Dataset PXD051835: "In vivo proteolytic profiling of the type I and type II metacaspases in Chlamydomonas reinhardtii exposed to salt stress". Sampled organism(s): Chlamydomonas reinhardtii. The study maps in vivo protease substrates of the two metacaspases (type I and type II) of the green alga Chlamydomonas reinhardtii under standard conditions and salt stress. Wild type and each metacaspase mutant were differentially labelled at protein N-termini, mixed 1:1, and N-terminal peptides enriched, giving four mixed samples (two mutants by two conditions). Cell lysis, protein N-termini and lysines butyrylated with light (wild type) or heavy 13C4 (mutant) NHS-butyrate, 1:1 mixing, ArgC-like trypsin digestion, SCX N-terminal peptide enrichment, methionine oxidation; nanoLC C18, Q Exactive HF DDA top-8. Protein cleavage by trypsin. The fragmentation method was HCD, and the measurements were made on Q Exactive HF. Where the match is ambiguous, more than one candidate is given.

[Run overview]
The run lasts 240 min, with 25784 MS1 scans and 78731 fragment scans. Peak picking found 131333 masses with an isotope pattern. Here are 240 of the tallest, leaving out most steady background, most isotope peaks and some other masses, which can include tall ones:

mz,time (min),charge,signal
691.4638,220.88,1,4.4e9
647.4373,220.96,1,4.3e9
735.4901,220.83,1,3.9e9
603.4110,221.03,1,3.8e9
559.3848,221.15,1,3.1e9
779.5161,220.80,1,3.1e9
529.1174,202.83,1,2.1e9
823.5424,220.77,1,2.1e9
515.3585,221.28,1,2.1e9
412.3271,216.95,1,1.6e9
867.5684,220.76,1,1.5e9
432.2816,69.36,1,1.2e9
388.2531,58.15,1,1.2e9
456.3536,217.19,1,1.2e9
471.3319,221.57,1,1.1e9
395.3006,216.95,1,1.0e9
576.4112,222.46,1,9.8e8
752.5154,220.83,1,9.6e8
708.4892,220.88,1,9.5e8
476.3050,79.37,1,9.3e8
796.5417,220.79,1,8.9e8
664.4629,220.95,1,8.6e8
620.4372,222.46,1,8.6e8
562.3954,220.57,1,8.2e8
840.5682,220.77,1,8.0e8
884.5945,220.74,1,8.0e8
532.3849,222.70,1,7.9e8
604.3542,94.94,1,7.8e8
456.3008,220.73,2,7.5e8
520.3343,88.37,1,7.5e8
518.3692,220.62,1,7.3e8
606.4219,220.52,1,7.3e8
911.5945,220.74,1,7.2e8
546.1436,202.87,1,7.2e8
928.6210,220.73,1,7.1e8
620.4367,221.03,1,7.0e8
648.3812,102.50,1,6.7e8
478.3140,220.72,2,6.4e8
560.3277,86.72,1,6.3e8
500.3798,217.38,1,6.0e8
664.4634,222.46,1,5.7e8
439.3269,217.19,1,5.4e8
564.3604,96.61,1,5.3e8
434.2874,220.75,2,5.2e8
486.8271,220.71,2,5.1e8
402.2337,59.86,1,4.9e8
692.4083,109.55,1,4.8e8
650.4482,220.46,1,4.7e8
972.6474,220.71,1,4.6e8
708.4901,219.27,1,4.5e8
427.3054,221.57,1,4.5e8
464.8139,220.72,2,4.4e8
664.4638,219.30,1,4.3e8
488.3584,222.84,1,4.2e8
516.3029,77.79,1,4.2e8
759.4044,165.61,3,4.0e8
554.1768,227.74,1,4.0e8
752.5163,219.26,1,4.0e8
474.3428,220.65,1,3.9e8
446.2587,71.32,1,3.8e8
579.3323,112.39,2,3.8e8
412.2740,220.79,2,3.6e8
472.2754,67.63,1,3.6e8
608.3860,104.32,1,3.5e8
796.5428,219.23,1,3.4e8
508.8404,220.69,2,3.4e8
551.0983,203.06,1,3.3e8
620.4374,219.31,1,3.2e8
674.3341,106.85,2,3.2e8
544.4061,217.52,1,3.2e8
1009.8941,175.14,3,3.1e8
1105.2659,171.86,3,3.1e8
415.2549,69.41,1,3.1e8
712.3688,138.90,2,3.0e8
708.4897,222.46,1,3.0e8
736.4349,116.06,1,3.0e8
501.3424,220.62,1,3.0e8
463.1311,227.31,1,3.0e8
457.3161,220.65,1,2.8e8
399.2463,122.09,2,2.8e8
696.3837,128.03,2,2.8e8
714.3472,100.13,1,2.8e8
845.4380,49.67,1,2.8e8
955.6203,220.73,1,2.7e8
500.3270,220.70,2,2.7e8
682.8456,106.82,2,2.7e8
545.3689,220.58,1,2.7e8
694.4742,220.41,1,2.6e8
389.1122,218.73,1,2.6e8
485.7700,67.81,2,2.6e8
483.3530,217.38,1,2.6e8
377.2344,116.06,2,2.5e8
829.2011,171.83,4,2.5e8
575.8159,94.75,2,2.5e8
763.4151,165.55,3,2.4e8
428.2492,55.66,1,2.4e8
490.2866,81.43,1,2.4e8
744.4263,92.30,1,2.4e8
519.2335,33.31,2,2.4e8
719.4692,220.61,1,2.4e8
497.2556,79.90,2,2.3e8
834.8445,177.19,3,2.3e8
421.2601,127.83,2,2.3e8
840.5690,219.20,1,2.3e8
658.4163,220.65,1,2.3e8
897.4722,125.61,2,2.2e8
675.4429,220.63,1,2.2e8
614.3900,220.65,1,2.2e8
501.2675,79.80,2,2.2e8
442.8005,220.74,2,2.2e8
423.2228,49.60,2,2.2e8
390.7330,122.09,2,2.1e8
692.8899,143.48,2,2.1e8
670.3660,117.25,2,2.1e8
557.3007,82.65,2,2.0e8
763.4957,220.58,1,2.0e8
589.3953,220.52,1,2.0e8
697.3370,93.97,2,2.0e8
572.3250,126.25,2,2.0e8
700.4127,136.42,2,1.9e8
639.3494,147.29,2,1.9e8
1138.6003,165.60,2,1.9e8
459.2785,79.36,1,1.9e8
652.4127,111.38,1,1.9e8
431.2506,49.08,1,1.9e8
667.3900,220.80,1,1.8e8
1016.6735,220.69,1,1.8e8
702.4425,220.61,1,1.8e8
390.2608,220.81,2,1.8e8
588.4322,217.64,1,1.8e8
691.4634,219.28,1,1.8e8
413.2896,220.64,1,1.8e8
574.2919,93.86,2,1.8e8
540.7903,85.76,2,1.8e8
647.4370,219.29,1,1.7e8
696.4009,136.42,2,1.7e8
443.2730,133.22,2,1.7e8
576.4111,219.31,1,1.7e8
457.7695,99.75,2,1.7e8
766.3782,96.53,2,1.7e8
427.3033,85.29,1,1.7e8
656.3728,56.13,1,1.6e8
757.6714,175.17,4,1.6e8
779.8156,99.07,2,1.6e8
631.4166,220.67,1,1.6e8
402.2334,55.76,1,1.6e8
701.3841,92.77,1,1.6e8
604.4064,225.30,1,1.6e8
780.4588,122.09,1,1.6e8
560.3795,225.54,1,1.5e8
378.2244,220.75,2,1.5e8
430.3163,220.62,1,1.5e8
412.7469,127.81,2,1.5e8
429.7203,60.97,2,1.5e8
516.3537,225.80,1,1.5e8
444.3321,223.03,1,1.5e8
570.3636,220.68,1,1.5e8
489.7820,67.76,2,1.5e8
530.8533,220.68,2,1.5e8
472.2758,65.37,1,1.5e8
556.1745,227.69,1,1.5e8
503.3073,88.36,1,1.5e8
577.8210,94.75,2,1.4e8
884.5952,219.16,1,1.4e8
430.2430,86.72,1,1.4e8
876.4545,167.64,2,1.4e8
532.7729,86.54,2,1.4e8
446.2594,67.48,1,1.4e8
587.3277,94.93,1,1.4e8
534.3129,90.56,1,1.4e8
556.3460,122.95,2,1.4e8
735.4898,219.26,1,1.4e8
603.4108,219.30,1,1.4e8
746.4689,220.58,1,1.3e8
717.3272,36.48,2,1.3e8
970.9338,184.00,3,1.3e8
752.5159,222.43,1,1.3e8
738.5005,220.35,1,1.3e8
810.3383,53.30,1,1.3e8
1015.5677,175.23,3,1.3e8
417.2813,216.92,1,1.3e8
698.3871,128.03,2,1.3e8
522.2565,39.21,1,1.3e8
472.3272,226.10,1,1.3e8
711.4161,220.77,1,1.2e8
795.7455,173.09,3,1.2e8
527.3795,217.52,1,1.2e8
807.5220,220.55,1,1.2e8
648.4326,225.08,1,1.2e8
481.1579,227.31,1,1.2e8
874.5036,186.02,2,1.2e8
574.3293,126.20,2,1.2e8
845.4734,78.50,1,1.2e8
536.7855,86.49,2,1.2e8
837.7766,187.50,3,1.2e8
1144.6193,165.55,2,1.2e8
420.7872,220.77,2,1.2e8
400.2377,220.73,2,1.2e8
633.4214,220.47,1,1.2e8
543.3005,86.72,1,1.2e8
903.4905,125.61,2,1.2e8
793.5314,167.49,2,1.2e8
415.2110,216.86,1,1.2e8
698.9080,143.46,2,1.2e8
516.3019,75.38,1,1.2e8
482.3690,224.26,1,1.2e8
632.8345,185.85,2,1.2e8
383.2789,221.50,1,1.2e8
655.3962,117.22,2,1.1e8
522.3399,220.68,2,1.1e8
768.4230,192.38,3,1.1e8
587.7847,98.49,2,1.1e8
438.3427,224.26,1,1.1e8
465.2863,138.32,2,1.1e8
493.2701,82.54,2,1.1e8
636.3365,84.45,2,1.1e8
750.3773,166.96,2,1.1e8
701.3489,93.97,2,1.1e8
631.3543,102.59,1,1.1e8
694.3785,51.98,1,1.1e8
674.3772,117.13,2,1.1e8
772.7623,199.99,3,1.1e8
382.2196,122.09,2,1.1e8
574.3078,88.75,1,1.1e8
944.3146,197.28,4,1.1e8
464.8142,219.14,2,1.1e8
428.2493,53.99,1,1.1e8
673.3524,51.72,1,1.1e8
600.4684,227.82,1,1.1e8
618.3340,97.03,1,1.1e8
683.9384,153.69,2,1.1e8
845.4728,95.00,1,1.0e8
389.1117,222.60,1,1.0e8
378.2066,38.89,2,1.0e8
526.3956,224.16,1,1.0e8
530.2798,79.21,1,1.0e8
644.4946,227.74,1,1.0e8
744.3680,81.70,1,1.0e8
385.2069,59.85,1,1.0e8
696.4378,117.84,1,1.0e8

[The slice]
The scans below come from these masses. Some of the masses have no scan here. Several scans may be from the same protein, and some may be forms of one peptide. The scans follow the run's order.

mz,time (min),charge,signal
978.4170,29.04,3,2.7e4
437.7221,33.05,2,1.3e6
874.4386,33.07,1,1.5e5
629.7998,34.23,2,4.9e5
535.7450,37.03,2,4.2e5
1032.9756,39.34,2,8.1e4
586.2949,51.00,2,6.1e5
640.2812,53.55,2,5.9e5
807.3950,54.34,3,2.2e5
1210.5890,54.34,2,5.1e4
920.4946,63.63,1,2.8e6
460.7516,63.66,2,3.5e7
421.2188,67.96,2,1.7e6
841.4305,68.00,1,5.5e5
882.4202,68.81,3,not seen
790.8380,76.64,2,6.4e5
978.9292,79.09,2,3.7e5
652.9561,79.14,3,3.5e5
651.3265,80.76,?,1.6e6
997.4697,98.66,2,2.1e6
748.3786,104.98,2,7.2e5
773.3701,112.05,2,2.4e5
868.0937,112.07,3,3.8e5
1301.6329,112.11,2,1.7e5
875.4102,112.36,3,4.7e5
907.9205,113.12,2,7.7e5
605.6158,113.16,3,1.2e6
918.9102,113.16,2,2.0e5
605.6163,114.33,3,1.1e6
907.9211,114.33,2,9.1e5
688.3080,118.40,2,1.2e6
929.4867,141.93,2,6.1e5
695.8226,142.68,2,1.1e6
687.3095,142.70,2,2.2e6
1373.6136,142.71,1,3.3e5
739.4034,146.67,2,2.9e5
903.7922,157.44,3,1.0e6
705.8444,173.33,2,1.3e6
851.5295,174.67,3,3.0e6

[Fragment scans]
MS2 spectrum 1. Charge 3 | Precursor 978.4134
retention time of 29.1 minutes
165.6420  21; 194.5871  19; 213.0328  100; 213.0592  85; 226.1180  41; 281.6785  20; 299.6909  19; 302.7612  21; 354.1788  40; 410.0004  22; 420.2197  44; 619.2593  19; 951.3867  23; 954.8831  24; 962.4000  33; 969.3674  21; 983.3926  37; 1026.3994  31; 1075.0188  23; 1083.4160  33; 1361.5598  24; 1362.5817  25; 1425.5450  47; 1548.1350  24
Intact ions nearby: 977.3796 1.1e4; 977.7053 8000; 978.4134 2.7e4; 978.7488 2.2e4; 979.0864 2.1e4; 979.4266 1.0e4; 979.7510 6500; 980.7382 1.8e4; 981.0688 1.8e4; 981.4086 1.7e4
Top candidate: EAPQQGQGTAGPSGGGGAGGGGGGGGGTEM[Oxidation]DGTSR
Match confidence: 0.60
Peak assignments: AGP internal (226.1180); y4 (420.2197); y9-H2O (951.3867); y24++ (954.8831); y10-CH4SO (962.4000); y9 (969.3674); y25++ (983.3926); y10 (1026.3994); y11 (1083.4160); y17-CH4SO (1361.5598); b16-H2O (1362.5817); y17 (1425.5450)

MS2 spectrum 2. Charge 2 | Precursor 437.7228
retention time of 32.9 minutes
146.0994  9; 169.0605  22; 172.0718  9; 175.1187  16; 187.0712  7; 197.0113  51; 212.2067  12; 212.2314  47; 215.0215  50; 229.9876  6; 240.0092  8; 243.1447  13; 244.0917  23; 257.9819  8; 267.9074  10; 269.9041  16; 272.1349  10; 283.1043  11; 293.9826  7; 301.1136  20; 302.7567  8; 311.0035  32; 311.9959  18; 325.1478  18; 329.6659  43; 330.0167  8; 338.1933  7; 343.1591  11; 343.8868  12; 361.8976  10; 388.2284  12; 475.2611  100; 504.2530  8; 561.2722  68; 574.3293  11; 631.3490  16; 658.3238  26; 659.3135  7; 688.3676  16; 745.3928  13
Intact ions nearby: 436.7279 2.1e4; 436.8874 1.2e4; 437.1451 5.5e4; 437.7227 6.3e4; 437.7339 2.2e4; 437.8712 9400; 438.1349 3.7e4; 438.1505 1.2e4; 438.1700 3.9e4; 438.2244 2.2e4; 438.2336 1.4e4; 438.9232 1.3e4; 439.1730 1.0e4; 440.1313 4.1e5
Top candidate: [Acetyl]-SGGGVSVNR
Match confidence: 0.99
Peak assignments: b2-H2O (169.0605); GGG internal (172.0718); y1 (175.1187); b2 (187.0712); b3 (244.0917); y2-NH3 (272.1349); b4-H2O (283.1043); b4 (301.1136); y3 (388.2284); y4 (475.2611); y5 (574.3293); y6 (631.3490); y7 (688.3676); y8 (745.3928)

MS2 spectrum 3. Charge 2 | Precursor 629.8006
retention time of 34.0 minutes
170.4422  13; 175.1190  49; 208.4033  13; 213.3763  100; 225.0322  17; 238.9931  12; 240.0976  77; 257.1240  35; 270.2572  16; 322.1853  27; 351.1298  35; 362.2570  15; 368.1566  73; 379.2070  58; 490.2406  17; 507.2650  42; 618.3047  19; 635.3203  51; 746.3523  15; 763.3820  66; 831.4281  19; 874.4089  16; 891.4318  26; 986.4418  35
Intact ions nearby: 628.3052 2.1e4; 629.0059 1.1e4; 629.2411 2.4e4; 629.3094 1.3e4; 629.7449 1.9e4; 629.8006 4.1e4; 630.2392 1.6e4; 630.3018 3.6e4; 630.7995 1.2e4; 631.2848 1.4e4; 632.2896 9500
Top candidate: [Gln->pyro-Glu]-QQQQQQQGFR
Match confidence: 0.99
Peak assignments: y1 (175.1190); b2 (240.0976); QQ internal (257.1240); y2 (322.1853); b3-NH3 (351.1298); b3 (368.1566); y3 (379.2070); y4-NH3 (490.2406); y4 (507.2650); y5-NH3 (618.3047); y5 (635.3203); y6-NH3 (746.3523); y6 (763.3820); y7-NH3 (874.4089); y7 (891.4318)

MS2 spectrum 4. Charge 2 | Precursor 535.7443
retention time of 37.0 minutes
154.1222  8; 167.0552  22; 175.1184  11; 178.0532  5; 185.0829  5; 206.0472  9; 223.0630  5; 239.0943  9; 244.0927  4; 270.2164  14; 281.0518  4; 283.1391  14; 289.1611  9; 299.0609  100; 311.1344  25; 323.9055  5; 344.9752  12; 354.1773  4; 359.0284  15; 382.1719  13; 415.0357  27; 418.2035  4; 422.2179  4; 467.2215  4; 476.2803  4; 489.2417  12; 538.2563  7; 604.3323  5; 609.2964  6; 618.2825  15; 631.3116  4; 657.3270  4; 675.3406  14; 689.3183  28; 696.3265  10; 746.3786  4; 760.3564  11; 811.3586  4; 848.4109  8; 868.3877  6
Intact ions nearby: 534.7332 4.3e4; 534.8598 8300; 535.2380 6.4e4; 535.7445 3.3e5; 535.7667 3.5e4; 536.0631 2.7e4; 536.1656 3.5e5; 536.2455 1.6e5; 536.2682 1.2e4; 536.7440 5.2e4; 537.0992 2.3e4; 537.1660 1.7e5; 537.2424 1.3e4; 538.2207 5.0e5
Top candidate: [Gln->pyro-Glu]-QGAAAAEAEGGR
Match confidence: 0.99
Peak assignments: y1 (175.1184); EGG internal (244.0927); a4 (283.1391); y3 (289.1611); b4 (311.1344); a5 (354.1773); b5 (382.1719); y4 (418.2035); y5 (489.2417); y6 (618.2825); y7 (689.3183); y8 (760.3564)

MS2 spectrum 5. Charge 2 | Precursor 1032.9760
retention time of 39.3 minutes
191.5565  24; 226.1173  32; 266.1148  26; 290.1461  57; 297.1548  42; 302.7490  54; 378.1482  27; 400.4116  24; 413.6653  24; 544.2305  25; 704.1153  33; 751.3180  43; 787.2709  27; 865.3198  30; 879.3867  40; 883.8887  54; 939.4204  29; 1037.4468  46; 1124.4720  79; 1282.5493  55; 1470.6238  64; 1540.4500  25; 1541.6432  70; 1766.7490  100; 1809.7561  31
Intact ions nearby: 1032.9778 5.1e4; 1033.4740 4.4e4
Top candidate: AVQPQASTSASSAGASTSADDR
Match confidence: 0.90
Peak assignments: QP internal (226.1173); y2 (290.1461); PQA internal (297.1548); y7 (751.3180); y9 (879.3867); y19++ (883.8887); y20-NH3++ (939.4204); y11 (1037.4468); y12 (1124.4720); y14 (1282.5493); y16 (1470.6238); y17 (1541.6432); y19 (1766.7490)

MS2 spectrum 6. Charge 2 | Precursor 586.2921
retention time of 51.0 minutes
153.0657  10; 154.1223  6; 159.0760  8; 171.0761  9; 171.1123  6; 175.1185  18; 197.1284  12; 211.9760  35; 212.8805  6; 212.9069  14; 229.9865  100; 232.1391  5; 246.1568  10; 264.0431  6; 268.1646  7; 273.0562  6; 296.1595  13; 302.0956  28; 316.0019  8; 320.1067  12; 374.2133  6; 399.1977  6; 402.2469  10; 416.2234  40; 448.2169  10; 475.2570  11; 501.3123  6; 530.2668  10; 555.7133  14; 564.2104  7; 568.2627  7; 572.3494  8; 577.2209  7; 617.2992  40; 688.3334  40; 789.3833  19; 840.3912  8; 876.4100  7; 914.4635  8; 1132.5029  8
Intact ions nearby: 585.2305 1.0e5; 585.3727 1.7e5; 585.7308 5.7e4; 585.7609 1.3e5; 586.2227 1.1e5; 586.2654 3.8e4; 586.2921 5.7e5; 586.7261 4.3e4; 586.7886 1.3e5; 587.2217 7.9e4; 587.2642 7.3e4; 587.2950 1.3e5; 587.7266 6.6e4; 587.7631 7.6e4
Top candidate: [Gln->pyro-Glu]-QLASTASNPSGR
Match confidence: 0.99
Peak assignments: y1 (175.1185); a2 (197.1284); y2 (232.1391); a3 (268.1646); b3 (296.1595); y4-NH3 (399.1977); y4 (416.2234); y5 (530.2668); y6 (617.2992); y7 (688.3334); y8 (789.3833); y9 (876.4100)

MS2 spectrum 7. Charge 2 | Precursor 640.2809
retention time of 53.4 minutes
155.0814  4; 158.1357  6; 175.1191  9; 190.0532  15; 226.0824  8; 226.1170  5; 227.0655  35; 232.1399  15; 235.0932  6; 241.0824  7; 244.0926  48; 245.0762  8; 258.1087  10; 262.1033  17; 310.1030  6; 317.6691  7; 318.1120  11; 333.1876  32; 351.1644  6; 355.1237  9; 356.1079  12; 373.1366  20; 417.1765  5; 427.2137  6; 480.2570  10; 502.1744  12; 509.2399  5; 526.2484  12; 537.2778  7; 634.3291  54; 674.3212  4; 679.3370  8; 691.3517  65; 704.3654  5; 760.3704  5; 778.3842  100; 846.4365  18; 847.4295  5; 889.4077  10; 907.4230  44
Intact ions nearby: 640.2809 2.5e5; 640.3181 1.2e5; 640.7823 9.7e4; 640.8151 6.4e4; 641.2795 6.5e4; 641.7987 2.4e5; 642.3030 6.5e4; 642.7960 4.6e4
Top candidate: [Acetyl]-SDQESGPGFTGR
Match confidence: 0.99
Peak assignments: GP internal (155.0814); y1 (175.1191); b2-H2O (227.0655); y2 (232.1399); DQ internal (244.0926); b2 (245.0762); QE internal (258.1087); y6++ (317.6691); y3 (333.1876); b3-H2O (355.1237); b3-NH3 (356.1079); b3 (373.1366); y4 (480.2570); b4 (502.1744); y10-H2O++ (509.2399); y5 (537.2778); y6 (634.3291); y7-NH3 (674.3212); y7 (691.3517); y8-H2O (760.3704); y8 (778.3842); y9-H2O (889.4077); y9 (907.4230)

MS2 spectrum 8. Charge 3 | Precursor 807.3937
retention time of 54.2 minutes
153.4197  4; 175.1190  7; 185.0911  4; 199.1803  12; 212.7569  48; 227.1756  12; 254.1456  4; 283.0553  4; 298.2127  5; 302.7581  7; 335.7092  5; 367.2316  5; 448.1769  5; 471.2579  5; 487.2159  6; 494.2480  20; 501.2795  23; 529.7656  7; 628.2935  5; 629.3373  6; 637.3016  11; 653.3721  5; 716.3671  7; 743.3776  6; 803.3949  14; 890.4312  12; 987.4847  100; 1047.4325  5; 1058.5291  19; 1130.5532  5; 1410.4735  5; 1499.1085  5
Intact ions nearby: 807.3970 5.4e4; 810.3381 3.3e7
Top candidate: ILASAGASTSGSSNSAAPSSSQPASAR
Match confidence: 0.90
Peak assignments: y1 (175.1190); PS internal (185.0911); a2 (199.1803); b2 (227.1756); b3 (298.2127); b4-H2O (367.2316); PSSSQ internal (487.2159); y10++ (494.2480); y5 (501.2795); y11++ (529.7656); y6 (629.3373); y7 (716.3671); y8 (803.3949); y9 (890.4312); y10 (987.4847); y11 (1058.5291)

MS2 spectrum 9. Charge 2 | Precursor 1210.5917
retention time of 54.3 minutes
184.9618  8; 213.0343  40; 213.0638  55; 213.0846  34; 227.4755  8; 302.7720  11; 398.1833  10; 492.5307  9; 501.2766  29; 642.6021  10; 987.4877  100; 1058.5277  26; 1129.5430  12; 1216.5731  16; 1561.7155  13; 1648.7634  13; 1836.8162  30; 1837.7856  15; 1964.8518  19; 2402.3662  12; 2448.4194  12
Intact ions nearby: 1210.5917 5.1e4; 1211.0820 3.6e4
The same neutral mass as scan 8, at another charge and at about the same time. The peaks in common include that scan's y5, y10 and y11.
Top candidate: ILASAGASTSGSSNSAAPSSSQPASAR
Match confidence: 0.90
Peak assignments: y5 (501.2766); y10 (987.4877); y11 (1058.5277); y12 (1129.5430); y13 (1216.5731); y17 (1561.7155); y18 (1648.7634); y20 (1836.8162); y22 (1964.8518)

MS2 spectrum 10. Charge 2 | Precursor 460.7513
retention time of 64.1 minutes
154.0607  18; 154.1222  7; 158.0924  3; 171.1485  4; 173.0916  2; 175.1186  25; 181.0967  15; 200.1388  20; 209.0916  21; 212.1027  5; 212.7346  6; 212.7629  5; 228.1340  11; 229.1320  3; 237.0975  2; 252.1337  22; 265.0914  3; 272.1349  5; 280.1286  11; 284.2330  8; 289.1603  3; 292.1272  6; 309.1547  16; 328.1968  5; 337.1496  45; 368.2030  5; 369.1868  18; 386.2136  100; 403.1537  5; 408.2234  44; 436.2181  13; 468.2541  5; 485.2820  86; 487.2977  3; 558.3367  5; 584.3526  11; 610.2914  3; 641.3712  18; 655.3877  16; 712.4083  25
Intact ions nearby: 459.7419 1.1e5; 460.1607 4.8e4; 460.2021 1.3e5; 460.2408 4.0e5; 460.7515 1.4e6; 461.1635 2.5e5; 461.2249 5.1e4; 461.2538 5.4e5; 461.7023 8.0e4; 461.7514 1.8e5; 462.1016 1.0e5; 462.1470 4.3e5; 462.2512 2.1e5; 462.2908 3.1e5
Top candidate: [Gln->pyro-Glu]-QPAGVVPNR
Match confidence: 0.99
Peak assignments: y1-NH3 (158.0924); y1 (175.1186); a2 (181.0967); b2 (209.0916); PN internal (212.1027); AGV internal (228.1340); a3 (252.1337); y2-NH3 (272.1349); b3 (280.1286); y2 (289.1603); a4 (309.1547); b4 (337.1496); y3-H2O (368.2030); y3-NH3 (369.1868); y3 (386.2136); a5 (408.2234); b5 (436.2181); y4-NH3 (468.2541); y4 (485.2820); y5 (584.3526); y6 (641.3712); y7 (712.4083)

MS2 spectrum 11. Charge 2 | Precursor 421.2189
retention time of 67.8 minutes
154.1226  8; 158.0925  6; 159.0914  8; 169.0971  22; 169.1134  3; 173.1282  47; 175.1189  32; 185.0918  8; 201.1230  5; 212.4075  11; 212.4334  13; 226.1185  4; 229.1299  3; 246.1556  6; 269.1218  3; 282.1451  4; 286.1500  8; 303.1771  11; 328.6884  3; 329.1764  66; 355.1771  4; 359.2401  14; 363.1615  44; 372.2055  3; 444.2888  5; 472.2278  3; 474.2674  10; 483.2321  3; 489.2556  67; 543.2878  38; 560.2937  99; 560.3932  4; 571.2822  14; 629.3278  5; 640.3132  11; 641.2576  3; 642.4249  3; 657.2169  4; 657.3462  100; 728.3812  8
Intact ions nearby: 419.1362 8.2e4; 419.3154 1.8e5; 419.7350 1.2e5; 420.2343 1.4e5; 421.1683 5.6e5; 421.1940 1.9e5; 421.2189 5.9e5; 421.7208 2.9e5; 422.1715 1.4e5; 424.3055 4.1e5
Top candidate: [Acetyl]-AAPAWQR
Match confidence: 0.99
Peak assignments: y1-NH3 (158.0925); Imm-W (159.0914); AP internal (169.0971); y1 (175.1189); b2 (185.0918); b3 (282.1451); y2-NH3 (286.1500); y2 (303.1771); y5++ (329.1764); PAW internal (355.1771); y3-NH3 (472.2278); PAWQ internal (483.2321); y3 (489.2556); y4 (560.2937); y5-NH3 (640.3132); y5 (657.3462); y6 (728.3812)

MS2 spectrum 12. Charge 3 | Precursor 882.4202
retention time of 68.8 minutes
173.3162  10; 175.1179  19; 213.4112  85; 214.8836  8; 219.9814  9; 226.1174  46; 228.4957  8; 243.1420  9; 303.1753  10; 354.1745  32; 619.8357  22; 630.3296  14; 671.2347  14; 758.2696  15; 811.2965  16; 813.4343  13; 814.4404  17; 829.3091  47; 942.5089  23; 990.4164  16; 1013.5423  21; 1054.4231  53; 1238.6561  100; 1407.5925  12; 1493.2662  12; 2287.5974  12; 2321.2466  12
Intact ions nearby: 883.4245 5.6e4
Top candidate: [Acetyl]-M[Oxidation]EQSHSAPQPQQPQAQALAQQGAR
Match confidence: 0.85
Peak assignments: y1 (175.1179); PQ internal (226.1174); y3 (303.1753); QPQ internal (354.1745); y12++ (619.8357); y6 (630.3296); b5 (671.2347); b6 (758.2696); b7-H2O (811.2965); y8 (814.4404); b7 (829.3091); y9 (942.5089); b9-CH4SO (990.4164); y10 (1013.5423); b9 (1054.4231); y12 (1238.6561); b12 (1407.5925)

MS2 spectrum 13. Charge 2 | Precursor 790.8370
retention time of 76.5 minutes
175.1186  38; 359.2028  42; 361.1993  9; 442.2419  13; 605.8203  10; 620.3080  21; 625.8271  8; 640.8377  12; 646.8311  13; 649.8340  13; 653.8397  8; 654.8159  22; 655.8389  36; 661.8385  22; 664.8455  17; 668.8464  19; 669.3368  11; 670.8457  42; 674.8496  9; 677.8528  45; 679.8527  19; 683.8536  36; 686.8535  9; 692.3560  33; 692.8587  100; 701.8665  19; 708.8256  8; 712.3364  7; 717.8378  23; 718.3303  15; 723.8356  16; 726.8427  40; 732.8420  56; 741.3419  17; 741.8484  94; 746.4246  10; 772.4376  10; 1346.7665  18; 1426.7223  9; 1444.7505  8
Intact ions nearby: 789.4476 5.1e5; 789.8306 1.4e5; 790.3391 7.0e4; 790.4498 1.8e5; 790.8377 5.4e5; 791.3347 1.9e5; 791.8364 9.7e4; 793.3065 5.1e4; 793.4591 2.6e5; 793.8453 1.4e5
Top candidate: no reliable match

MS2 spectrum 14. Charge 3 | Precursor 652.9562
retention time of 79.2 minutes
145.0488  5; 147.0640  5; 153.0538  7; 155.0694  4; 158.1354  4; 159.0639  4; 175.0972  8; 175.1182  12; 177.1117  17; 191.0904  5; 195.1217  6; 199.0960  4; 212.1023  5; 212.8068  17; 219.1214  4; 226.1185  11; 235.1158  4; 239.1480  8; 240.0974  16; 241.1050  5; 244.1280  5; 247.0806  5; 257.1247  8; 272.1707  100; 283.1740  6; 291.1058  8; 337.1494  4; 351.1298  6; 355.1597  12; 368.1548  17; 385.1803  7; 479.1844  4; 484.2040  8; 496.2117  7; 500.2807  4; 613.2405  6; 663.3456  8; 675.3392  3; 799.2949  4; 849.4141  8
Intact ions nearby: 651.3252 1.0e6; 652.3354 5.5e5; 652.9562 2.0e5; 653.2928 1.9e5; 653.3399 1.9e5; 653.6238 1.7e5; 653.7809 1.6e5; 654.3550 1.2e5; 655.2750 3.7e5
Top candidate: [Gln->pyro-Glu]-QQQQPQEEEGEYIDPR
Match confidence: 0.99
Peak assignments: y1 (175.1182); a2 (212.1023); QP internal (226.1185); b2 (240.0974); QQ internal (257.1247); y2 (272.1707); PQE-H2O internal (337.1494); b3-NH3 (351.1298); PQE internal (355.1597); b3 (368.1548); QQQ internal (385.1803); b4-NH3 (479.1844); PQEE internal (484.2040); b4 (496.2117); y4 (500.2807); PQEEE internal (613.2405); y5 (663.3456); y7 (849.4141)

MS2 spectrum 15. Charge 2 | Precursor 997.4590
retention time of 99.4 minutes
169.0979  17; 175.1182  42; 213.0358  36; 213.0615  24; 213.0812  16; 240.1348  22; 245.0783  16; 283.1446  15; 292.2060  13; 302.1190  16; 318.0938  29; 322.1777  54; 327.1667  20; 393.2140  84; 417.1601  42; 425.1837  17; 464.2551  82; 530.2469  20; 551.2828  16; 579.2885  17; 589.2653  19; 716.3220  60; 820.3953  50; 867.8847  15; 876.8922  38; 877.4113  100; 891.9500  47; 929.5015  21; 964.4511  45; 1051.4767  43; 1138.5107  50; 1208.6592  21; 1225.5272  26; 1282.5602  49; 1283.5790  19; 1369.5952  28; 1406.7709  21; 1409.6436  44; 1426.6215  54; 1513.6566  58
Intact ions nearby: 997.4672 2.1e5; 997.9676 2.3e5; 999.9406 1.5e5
Top candidate: QLPAASGSGSSSSGPGSDAAFR
Match confidence: 0.99
Peak assignments: PA internal (169.0979); y1 (175.1182); PAA internal (240.1348); b3-NH3 (322.1777); PAAS internal (327.1667); b4-NH3 (393.2140); y4 (464.2551); b6-NH3 (551.2828); y5 (579.2885); y8 (820.3953); y20-H2O++ (867.8847); y20++ (876.8922); y9 (877.4113); y10 (964.4511); y11 (1051.4767); y12 (1138.5107); y13 (1225.5272); y14 (1282.5602); y15 (1369.5952); y16 (1426.6215); y17 (1513.6566)

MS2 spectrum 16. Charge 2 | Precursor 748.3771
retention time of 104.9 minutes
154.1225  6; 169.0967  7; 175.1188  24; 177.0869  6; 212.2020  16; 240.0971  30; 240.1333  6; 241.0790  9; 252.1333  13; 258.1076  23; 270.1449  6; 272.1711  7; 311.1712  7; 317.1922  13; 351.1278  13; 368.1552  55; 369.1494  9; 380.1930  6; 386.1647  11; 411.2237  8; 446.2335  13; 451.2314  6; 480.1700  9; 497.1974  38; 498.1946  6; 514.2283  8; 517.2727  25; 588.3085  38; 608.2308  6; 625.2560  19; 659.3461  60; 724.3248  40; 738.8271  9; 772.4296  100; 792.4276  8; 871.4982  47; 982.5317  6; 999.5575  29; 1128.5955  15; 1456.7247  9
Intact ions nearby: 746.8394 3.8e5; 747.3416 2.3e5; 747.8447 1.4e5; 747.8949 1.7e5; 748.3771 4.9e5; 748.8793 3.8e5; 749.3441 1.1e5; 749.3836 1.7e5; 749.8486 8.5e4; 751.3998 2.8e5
Top candidate: [Gln->pyro-Glu]-QQQEQVLAAAEAAR
Match confidence: 0.99
Peak assignments: y1 (175.1188); b2 (240.0971); QE internal (258.1076); y3 (317.1922); b3-NH3 (351.1278); b3 (368.1552); QQE internal (386.1647); y4 (446.2335); b4-NH3 (480.1700); b4 (497.1974); QQEQ internal (514.2283); y5 (517.2727); y6 (588.3085); b5-NH3 (608.2308); b5 (625.2560); y7 (659.3461); b6 (724.3248); y8 (772.4296); y9 (871.4982); y10-NH3 (982.5317); y10 (999.5575); y11 (1128.5955)

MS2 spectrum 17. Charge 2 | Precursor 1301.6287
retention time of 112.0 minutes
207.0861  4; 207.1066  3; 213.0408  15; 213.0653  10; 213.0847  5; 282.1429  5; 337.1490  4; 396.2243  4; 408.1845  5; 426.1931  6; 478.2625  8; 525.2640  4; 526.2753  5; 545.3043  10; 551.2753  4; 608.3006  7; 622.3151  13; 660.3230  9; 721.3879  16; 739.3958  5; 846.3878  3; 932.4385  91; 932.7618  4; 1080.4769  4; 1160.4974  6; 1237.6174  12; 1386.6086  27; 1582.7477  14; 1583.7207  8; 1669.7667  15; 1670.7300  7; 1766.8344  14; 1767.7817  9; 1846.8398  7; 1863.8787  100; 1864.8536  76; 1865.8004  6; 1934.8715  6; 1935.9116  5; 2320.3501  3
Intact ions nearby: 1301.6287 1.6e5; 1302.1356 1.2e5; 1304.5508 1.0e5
Top candidate: VTIEGPAAPPSPVPEANEADDEAVAR
Match confidence: 0.90
Peak assignments: PPS internal (282.1429); PPSPV internal (478.2625); y5 (545.3043); PVPEAN internal (608.3006); y6 (660.3230); b8-H2O (721.3879); b8 (739.3958); y8 (846.3878); y18++ (932.4385); y11 (1160.4974); y13 (1386.6086); y15 (1582.7477); y16 (1669.7667); y17 (1766.8344); y18-NH3 (1846.8398); y18 (1863.8787); y19 (1934.8715)

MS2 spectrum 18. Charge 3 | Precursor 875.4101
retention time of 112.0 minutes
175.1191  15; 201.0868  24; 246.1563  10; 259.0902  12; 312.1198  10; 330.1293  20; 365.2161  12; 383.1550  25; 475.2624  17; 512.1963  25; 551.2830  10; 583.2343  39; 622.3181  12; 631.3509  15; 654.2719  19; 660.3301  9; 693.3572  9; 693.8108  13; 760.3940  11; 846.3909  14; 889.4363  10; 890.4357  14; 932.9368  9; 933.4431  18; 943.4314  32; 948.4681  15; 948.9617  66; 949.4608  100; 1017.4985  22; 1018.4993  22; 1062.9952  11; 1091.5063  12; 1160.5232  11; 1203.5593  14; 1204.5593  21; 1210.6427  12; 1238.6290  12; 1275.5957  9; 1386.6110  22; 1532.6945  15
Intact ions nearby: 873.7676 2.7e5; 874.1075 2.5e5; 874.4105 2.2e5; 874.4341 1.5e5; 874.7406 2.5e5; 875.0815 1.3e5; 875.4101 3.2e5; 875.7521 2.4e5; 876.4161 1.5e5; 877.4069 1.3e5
Top candidate: no confident match

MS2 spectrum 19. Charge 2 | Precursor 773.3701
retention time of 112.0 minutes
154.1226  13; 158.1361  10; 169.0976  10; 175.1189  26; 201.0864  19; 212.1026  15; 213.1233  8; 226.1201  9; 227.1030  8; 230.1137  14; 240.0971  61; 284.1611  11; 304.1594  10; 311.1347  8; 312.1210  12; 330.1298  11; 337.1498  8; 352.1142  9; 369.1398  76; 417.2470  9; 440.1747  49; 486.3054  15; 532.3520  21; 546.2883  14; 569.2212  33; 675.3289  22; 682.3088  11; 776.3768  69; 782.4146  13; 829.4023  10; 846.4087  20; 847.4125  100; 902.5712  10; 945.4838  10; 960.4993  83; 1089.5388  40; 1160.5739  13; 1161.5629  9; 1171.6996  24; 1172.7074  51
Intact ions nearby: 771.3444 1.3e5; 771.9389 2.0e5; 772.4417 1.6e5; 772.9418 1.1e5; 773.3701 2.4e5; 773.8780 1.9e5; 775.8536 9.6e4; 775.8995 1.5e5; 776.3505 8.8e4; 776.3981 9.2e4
Top candidate: QQEAELATEELER
Match confidence: 0.99
Peak assignments: y1 (175.1189); EA internal (201.0864); b2-NH3 (240.0971); y2 (304.1594); EAE-H2O internal (312.1210); EAE internal (330.1298); b3-NH3 (369.1398); y3 (417.2470); b4-NH3 (440.1747); y4 (546.2883); b5-NH3 (569.2212); y5 (675.3289); b6-NH3 (682.3088); y6 (776.3768); y7-H2O (829.4023); y7 (847.4125); y8 (960.4993); y9 (1089.5388); y10 (1160.5739)

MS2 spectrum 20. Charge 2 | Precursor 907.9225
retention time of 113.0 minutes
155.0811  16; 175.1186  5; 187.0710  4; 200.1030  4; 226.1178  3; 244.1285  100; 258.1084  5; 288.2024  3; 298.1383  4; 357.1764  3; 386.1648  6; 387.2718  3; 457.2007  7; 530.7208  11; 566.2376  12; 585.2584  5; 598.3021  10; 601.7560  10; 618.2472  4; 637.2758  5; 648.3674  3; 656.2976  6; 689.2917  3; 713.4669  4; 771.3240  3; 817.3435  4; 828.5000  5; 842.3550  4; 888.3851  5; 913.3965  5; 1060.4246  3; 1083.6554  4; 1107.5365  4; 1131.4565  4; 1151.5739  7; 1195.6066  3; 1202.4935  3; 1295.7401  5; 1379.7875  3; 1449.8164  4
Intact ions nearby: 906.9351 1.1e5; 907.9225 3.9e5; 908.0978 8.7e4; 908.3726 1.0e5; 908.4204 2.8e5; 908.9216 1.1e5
Top candidate: DAAQAQADAAM[Oxidation]AAAAAGVPGA
Match confidence: 0.99
Peak assignments: PG internal (155.0811); b2 (187.0710); AQ internal (200.1030); y3-H2O (226.1178); y3 (244.1285); b3 (258.1084); b4 (386.1648); b5 (457.2007); b6 (585.2584); b7 (656.2976); b8 (771.3240); b9 (842.3550); b10 (913.3965); b11 (1060.4246); b12 (1131.4565); b13 (1202.4935)

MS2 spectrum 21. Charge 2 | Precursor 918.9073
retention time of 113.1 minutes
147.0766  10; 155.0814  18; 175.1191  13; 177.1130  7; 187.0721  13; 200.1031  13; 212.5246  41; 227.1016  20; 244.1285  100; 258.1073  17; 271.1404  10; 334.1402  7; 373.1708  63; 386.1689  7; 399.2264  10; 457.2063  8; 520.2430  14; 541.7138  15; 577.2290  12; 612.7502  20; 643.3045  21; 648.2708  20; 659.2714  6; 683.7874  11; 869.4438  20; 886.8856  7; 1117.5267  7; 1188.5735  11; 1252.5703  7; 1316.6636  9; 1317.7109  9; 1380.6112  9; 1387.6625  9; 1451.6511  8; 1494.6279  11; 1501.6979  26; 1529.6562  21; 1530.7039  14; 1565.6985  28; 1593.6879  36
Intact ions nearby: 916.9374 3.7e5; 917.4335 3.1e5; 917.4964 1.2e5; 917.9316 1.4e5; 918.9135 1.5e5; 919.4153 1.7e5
Top candidate: DAAQAQADAAM[Oxidation]AAAAAGVPGA with a sodium ion in place of a proton (+21.982 Da) (unlocalised)
Match confidence: 0.40
Peak assignments: y2 (147.0766); b2 (187.0721); AAG internal (200.1031); y3 (244.1285); b3 (258.1073); AAQ internal (271.1404); b4 (386.1689); b5 (457.2063); y14-CH4SO (1117.5267); y15 (1252.5703); y16 (1380.6112); y17-CH4SO (1387.6625); y17 (1451.6511); b17 (1494.6279); a18 (1565.6985); b18 (1593.6879)

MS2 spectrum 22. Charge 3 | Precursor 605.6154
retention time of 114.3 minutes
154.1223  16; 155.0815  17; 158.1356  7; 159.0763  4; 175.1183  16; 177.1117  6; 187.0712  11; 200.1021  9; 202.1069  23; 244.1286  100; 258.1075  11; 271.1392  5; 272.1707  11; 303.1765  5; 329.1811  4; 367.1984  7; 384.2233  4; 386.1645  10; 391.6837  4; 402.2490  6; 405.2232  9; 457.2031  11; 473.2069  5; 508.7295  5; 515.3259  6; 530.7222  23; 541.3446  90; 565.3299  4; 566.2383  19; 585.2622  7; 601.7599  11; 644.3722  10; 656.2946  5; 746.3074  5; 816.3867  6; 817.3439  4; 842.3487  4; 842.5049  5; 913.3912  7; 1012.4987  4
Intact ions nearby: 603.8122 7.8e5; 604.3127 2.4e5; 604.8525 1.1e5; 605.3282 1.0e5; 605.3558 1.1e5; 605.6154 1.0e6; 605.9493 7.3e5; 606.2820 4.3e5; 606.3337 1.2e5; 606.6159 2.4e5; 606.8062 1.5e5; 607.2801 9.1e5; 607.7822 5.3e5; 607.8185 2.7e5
Same neutral mass as scan 20, at another charge. Recurring here: scan 20's b3, b4, b5, b6, b7, b9, b10 and y3.
Top candidate: DAAQAQADAAM[Oxidation]AAAAAGVPGA
Match confidence: 0.90
Peak assignments: a2 (159.0763); b2 (187.0712); AAG internal (200.1021); y3 (244.1286); b3 (258.1075); AAQ internal (271.1392); b4 (386.1645); b5 (457.2031); b6 (585.2622); b7 (656.2946); b9 (842.3487); b10 (913.3912)

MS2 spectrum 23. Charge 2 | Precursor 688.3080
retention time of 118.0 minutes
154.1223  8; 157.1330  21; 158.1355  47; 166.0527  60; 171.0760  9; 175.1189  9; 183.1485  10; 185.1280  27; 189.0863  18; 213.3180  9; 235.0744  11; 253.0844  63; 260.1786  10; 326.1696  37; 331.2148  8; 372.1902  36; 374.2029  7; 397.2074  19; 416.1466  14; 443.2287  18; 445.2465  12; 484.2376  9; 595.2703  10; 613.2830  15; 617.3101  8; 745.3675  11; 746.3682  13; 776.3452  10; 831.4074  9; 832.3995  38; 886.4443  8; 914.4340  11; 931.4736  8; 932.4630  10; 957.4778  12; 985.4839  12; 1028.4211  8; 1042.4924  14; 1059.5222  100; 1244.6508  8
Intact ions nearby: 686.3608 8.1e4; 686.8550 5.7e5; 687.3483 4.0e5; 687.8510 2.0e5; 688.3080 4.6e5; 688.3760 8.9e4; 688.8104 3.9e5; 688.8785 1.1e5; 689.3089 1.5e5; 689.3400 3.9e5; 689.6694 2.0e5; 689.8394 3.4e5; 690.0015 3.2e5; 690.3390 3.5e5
Top candidate: ALYPLDASEYSM[Oxidation]
Match confidence: 0.99
Peak assignments: a2 (157.1330); y1 (166.0527); b2 (185.1280); y2-CH4SO (189.0863); y2-H2O (235.0744); y2 (253.0844); PLD internal (326.1696); PLDA internal (397.2074); y3 (416.1466); b4 (445.2465); PLDAS internal (484.2376); PLDASE internal (613.2830); y9 (1028.4211)

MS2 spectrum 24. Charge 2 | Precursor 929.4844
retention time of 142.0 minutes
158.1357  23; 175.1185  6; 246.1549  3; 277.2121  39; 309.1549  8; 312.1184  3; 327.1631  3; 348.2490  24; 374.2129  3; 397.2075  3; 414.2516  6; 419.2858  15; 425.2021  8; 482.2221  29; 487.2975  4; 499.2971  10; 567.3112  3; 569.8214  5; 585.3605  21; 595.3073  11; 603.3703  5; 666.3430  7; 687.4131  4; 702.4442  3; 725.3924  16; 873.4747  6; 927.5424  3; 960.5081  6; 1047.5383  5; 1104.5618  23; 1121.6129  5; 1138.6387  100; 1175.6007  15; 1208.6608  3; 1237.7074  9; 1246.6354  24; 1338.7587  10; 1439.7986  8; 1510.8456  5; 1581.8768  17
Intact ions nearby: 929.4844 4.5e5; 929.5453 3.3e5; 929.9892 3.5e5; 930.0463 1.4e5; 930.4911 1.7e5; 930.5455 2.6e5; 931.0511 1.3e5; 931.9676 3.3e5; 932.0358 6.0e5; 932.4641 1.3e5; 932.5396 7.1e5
Top candidate: QAELGIAAGSSGESILQAR
Match confidence: 0.99
Peak assignments: y1 (175.1185); y2 (246.1549); b3-NH3 (312.1184); y3 (374.2129); b4-NH3 (425.2021); b5-NH3 (482.2221); y4 (487.2975); b6-NH3 (595.3073); b7-NH3 (666.3430); y6 (687.4131); y8 (873.4747); y9 (960.5081); y10 (1047.5383); y11 (1104.5618); y12 (1175.6007); y13 (1246.6354)

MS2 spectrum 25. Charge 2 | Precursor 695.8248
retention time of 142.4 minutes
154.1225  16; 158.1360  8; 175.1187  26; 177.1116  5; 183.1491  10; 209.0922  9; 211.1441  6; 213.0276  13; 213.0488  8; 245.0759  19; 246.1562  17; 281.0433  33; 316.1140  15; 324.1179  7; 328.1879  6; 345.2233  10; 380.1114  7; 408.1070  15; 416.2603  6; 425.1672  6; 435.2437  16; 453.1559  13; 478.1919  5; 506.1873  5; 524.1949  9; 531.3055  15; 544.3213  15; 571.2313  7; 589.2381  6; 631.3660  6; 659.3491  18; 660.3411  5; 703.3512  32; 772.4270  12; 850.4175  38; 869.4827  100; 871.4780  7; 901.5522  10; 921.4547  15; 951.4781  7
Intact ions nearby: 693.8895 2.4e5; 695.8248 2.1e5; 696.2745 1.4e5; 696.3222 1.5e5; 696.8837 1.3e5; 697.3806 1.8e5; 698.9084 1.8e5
Top candidate: QPDEAFGDWVAR
Match confidence: 0.99
Peak assignments: y1 (175.1187); b2-NH3 (209.0922); y2 (246.1562); DEA internal (316.1140); b3-NH3 (324.1179); y3 (345.2233); b4-NH3 (453.1559); b5-NH3 (524.1949); y4 (531.3055); y6 (703.3512); y7 (850.4175); y8 (921.4547)

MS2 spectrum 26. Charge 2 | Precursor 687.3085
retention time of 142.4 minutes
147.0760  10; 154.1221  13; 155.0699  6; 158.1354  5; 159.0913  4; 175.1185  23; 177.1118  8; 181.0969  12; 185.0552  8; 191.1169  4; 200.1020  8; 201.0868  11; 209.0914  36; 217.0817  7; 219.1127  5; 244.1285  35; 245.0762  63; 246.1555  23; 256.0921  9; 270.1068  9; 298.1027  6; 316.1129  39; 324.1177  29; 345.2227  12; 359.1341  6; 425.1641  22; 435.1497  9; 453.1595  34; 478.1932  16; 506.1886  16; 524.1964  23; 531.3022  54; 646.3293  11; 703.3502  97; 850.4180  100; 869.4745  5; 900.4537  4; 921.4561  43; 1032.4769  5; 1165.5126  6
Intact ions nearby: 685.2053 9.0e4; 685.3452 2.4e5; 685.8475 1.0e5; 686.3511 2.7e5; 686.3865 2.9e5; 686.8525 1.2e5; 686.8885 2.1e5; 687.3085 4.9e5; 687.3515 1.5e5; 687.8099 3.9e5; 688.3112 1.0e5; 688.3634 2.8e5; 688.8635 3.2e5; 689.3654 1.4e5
Against scan 25, the neutral mass is about 17.03 Da lighter. The peaks in common include scan 25's y1, y2, y3, y4, y6, y7 and y8.
Top candidate: [Gln->pyro-Glu]-QPDEAFGDWVAR
Match confidence: 0.99
Peak assignments: Imm-W (159.0913); y1 (175.1185); a2 (181.0969); AF-CO internal (191.1169); EA internal (201.0868); b2 (209.0914); DE-CO internal (217.0817); AF internal (219.1127); DE internal (245.0762); y2 (246.1555); DEA-H2O internal (298.1027); DEA internal (316.1129); b3 (324.1177); y3 (345.2227); GDW internal (359.1341); a4 (425.1641); b4-H2O (435.1497); b4 (453.1595); b5-H2O (506.1886); b5 (524.1964); y4 (531.3022); y5 (646.3293); y6 (703.3502); y7 (850.4180); y8 (921.4561); y9-H2O (1032.4769)

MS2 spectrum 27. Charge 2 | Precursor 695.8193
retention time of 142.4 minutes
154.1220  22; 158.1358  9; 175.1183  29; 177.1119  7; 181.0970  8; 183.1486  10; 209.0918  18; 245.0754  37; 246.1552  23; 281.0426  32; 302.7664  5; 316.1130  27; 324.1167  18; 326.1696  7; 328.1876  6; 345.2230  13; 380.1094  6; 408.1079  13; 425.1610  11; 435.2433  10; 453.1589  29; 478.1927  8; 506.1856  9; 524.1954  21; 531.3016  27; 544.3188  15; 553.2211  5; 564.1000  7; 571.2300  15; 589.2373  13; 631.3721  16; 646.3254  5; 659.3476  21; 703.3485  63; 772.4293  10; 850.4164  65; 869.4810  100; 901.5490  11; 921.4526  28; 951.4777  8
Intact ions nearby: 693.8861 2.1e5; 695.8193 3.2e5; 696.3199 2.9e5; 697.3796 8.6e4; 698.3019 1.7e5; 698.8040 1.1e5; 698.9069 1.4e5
The same precursor as scan 25 and at about the same time. Shared peaks include scan 25's y1, y2, y3, y4, y6, y7 and y8.
Top candidate: QPDEAFGDWVAR
Match confidence: 0.99
Peak assignments: y1 (175.1183); b2-NH3 (209.0918); DE internal (245.0754); y2 (246.1552); DEA internal (316.1130); b3-NH3 (324.1167); y3 (345.2230); b4-NH3 (453.1589); b5-NH3 (524.1954); y4 (531.3016); y5 (646.3254); y6 (703.3485); y7 (850.4164); y8 (921.4526)

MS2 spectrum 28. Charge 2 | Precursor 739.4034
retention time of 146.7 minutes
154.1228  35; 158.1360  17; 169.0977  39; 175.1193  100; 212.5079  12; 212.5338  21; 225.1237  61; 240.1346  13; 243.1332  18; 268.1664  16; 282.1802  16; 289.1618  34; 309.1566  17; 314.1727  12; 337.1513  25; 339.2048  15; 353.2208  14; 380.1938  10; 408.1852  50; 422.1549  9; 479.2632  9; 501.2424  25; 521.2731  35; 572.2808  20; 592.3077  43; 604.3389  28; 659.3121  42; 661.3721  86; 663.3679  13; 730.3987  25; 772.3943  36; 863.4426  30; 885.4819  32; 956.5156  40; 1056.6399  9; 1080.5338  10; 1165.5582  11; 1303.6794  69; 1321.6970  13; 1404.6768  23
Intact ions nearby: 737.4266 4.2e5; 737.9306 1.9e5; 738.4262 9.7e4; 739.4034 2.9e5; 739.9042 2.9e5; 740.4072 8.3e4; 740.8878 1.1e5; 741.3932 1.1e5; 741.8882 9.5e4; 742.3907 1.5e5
Top candidate: unassigned

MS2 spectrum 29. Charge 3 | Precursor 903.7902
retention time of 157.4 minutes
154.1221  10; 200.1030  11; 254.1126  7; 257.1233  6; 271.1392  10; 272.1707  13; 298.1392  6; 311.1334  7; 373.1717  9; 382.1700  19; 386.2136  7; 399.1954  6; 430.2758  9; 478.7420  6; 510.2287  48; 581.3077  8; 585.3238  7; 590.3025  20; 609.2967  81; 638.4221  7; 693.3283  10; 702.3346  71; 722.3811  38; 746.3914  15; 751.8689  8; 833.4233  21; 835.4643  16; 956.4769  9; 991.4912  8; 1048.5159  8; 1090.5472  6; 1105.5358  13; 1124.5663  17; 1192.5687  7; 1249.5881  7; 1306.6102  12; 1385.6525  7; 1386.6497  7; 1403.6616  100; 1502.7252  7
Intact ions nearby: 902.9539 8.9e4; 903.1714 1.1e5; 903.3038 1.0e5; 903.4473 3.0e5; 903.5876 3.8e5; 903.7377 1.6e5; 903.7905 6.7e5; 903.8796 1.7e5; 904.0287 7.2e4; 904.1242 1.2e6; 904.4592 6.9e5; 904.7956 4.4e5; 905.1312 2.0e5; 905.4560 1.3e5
Top candidate: [Gln->pyro-Glu]-QAAQQVLIDTGVVPGGSGGSASGVGFNPR
Match confidence: 0.99
Peak assignments: AQ internal (200.1030); b3 (254.1126); QQ internal (257.1233); AAQ internal (271.1392); y2 (272.1707); DTGV internal (373.1717); b4 (382.1700); y3 (386.2136); AAQQ internal (399.1954); b5 (510.2287); y5 (590.3025); b6 (609.2967); y16-H2O++ (693.3283); y16++ (702.3346); b7 (722.3811); y7 (746.3914); y17++ (751.8689); y8 (833.4233); b8 (835.4643); y10 (991.4912); y11 (1048.5159); b11-H2O (1090.5472); y12 (1105.5358); y13 (1192.5687); y14 (1249.5881); y15 (1306.6102); y16-H2O (1385.6525); y16-H2O 13C (1386.6497); y16 (1403.6616); y17 (1502.7252)

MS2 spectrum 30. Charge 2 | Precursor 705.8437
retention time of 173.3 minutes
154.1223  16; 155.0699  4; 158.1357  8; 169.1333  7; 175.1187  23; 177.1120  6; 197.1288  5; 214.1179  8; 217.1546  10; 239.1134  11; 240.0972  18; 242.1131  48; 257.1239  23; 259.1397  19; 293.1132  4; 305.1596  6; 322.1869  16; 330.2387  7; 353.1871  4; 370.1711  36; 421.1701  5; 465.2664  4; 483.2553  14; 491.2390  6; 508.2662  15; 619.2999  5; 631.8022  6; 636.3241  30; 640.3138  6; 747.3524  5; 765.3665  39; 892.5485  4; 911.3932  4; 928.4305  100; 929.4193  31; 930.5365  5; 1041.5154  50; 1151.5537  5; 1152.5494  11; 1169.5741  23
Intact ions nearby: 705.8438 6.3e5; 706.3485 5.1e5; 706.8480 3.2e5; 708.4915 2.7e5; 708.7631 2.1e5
Top candidate: [Acetyl]-AQQLYEQWFR
Match confidence: 0.99
Peak assignments: y1 (175.1187); a2 (214.1179); b2 (242.1131); QQ internal (257.1239); YE internal (293.1132); y2-NH3 (305.1596); y2 (322.1869); b3 (370.1711); YEQ internal (421.1701); b4 (483.2553); y3-NH3 (491.2390); y3 (508.2662); y4-NH3 (619.2999); y4 (636.3241); y9-H2O++ (640.3138); y5-H2O (747.3524); y5 (765.3665); y6 (928.4305); y7 (1041.5154); y8-H2O (1151.5537); y8-NH3 (1152.5494); y8 (1169.5741)

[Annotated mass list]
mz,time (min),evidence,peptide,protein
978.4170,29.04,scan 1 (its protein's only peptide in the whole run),EAPQQGQGTAGPSGGGGAGGGGGGGGGTEM[Oxidation]DGTSR (uncertain),"Protein Abitram (A0A2K3DDF4), if the peptide is right (rests on one peptide)"
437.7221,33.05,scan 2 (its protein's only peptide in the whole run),[Acetyl]-SGGGVSVNR,CID domain-containing protein (A0A2K3D8T0) (rests on one peptide)
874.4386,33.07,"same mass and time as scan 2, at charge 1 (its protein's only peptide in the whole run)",[Acetyl]-SGGGVSVNR,CID domain-containing protein (A0A2K3D8T0) (rests on one peptide)
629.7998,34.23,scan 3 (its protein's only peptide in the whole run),[Gln->pyro-Glu]-QQQQQQQGFR,Guanylate cyclase domain-containing protein (A0A2K3D4Z9) (rests on one peptide)
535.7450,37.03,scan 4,[Gln->pyro-Glu]-QGAAAAEAEGGR,SAM-dependent MTase RsmB/NOP-type domain-containing protein (A0A2K3CMR1)
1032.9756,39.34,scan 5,AVQPQASTSASSAGASTSADDR,Uncharacterized protein (A0A2K3DX66)
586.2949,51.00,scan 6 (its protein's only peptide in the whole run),[Gln->pyro-Glu]-QLASTASNPSGR,CHY-type domain-containing protein (A0A2K3CWW3) (rests on one peptide)
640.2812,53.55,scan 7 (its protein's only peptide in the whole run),[Acetyl]-SDQESGPGFTGR,Uncharacterized protein (A0A2K3CT69) (rests on one peptide)
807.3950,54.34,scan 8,ILASAGASTSGSSNSAAPSSSQPASAR,Uncharacterized protein (A0A2K3DX66)
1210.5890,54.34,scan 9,ILASAGASTSGSSNSAAPSSSQPASAR,Uncharacterized protein (A0A2K3DX66)
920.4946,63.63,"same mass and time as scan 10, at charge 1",[Gln->pyro-Glu]-QPAGVVPNR,assimilatory sulfite reductase (ferredoxin) (A0A2K3CSG3)
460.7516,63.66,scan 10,[Gln->pyro-Glu]-QPAGVVPNR,assimilatory sulfite reductase (ferredoxin) (A0A2K3CSG3)
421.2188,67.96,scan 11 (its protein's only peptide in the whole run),[Acetyl]-AAPAWQR,Uncharacterized protein (A0A2K3DDA3) (rests on one peptide)
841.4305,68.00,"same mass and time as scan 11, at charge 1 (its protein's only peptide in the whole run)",[Acetyl]-AAPAWQR,Uncharacterized protein (A0A2K3DDA3) (rests on one peptide)
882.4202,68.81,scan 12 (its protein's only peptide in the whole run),[Acetyl]-M[Oxidation]EQSHSAPQPQQPQAQALAQQGAR,nicotinamidase (A0A2K3E0K5) (rests on one peptide)
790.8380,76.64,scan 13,unknown,-
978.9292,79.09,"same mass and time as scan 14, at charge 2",[Gln->pyro-Glu]-QQQQPQEEEGEYIDPR,SAM-dependent MTase RsmB/NOP-type domain-containing protein (A0A2K3CMR1)
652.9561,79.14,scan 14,[Gln->pyro-Glu]-QQQQPQEEEGEYIDPR,SAM-dependent MTase RsmB/NOP-type domain-containing protein (A0A2K3CMR1)
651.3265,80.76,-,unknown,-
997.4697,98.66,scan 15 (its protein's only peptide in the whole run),QLPAASGSGSSSSGPGSDAAFR,Uncharacterized protein (A0A2K3DZZ3) (rests on one peptide)
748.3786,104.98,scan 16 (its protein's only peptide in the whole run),[Gln->pyro-Glu]-QQQEQVLAAAEAAR,Uncharacterized protein (A0A2K3DEX8) (rests on one peptide)
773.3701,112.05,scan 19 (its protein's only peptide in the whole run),QQEAELATEELER,CASP C-terminal domain-containing protein (A0A2K3DUF8) (rests on one peptide)
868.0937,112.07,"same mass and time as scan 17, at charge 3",VTIEGPAAPPSPVPEANEADDEAVAR,Uncharacterized protein (A8IWT7)
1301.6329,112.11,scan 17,VTIEGPAAPPSPVPEANEADDEAVAR,Uncharacterized protein (A8IWT7)
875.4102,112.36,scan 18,unknown,-
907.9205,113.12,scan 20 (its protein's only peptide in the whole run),DAAQAQADAAM[Oxidation]AAAAAGVPGA,Uncharacterized protein (A8IJC4) (rests on one peptide)
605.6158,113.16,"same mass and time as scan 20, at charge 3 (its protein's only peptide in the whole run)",DAAQAQADAAM[Oxidation]AAAAAGVPGA,Uncharacterized protein (A8IJC4) (rests on one peptide)
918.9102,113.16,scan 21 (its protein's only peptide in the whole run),DAAQAQADAAM[Oxidation]AAAAAGVPGA + a sodium ion in place of a proton (+21.982 Da) (site open) (only a guess),"Uncharacterized protein (A8IJC4), if the peptide is right (rests on one peptide)"
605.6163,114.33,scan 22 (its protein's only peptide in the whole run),DAAQAQADAAM[Oxidation]AAAAAGVPGA,Uncharacterized protein (A8IJC4) (rests on one peptide)
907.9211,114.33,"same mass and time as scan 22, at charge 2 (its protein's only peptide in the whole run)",DAAQAQADAAM[Oxidation]AAAAAGVPGA,Uncharacterized protein (A8IJC4) (rests on one peptide)
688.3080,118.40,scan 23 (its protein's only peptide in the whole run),ALYPLDASEYSM[Oxidation],Uncharacterized protein (A0A2K3DD56) (rests on one peptide)
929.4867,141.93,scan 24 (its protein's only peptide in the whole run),QAELGIAAGSSGESILQAR,Uncharacterized protein (A0A2K3DK07) (rests on one peptide)
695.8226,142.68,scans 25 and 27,QPDEAFGDWVAR,assimilatory sulfite reductase (ferredoxin) (A0A2K3CSG3)
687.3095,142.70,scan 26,[Gln->pyro-Glu]-QPDEAFGDWVAR,assimilatory sulfite reductase (ferredoxin) (A0A2K3CSG3)
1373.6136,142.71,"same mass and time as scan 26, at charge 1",[Gln->pyro-Glu]-QPDEAFGDWVAR,assimilatory sulfite reductase (ferredoxin) (A0A2K3CSG3)
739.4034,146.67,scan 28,unknown,-
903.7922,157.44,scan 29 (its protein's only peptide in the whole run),[Gln->pyro-Glu]-QAAQQVLIDTGVVPGGSGGSASGVGFNPR,NEDD8-activating enzyme E1 regulatory subunit (A0A2K3E4R9) (rests on one peptide)
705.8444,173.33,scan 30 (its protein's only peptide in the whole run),[Acetyl]-AQQLYEQWFR,Epidermal growth factor receptor substrate 15 (A0A2K3DR92) (rests on one peptide)
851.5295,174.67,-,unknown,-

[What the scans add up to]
- Scans 4 and 14: 2 peptides of SAM-dependent MTase RsmB/NOP-type domain-containing protein (CHLRE_50g761447v5, A0A2K3CMR1). These scans cover residues 138-153 and 672-683 of its 729 residues.
- Scans 5, 8 and 9: 2 peptides of Uncharacterized protein (CHLRE_03g173000v5, A0A2K3DX66). These scans cover residues 144-192 of its 219 residues.
- Scans 10, 25, 26 and 27: 2 peptides of assimilatory sulfite reductase (ferredoxin) (CHLRE_16g693202v5, A0A2K3CSG3). These scans cover residues 108-116 and 588-599 of its 621 residues.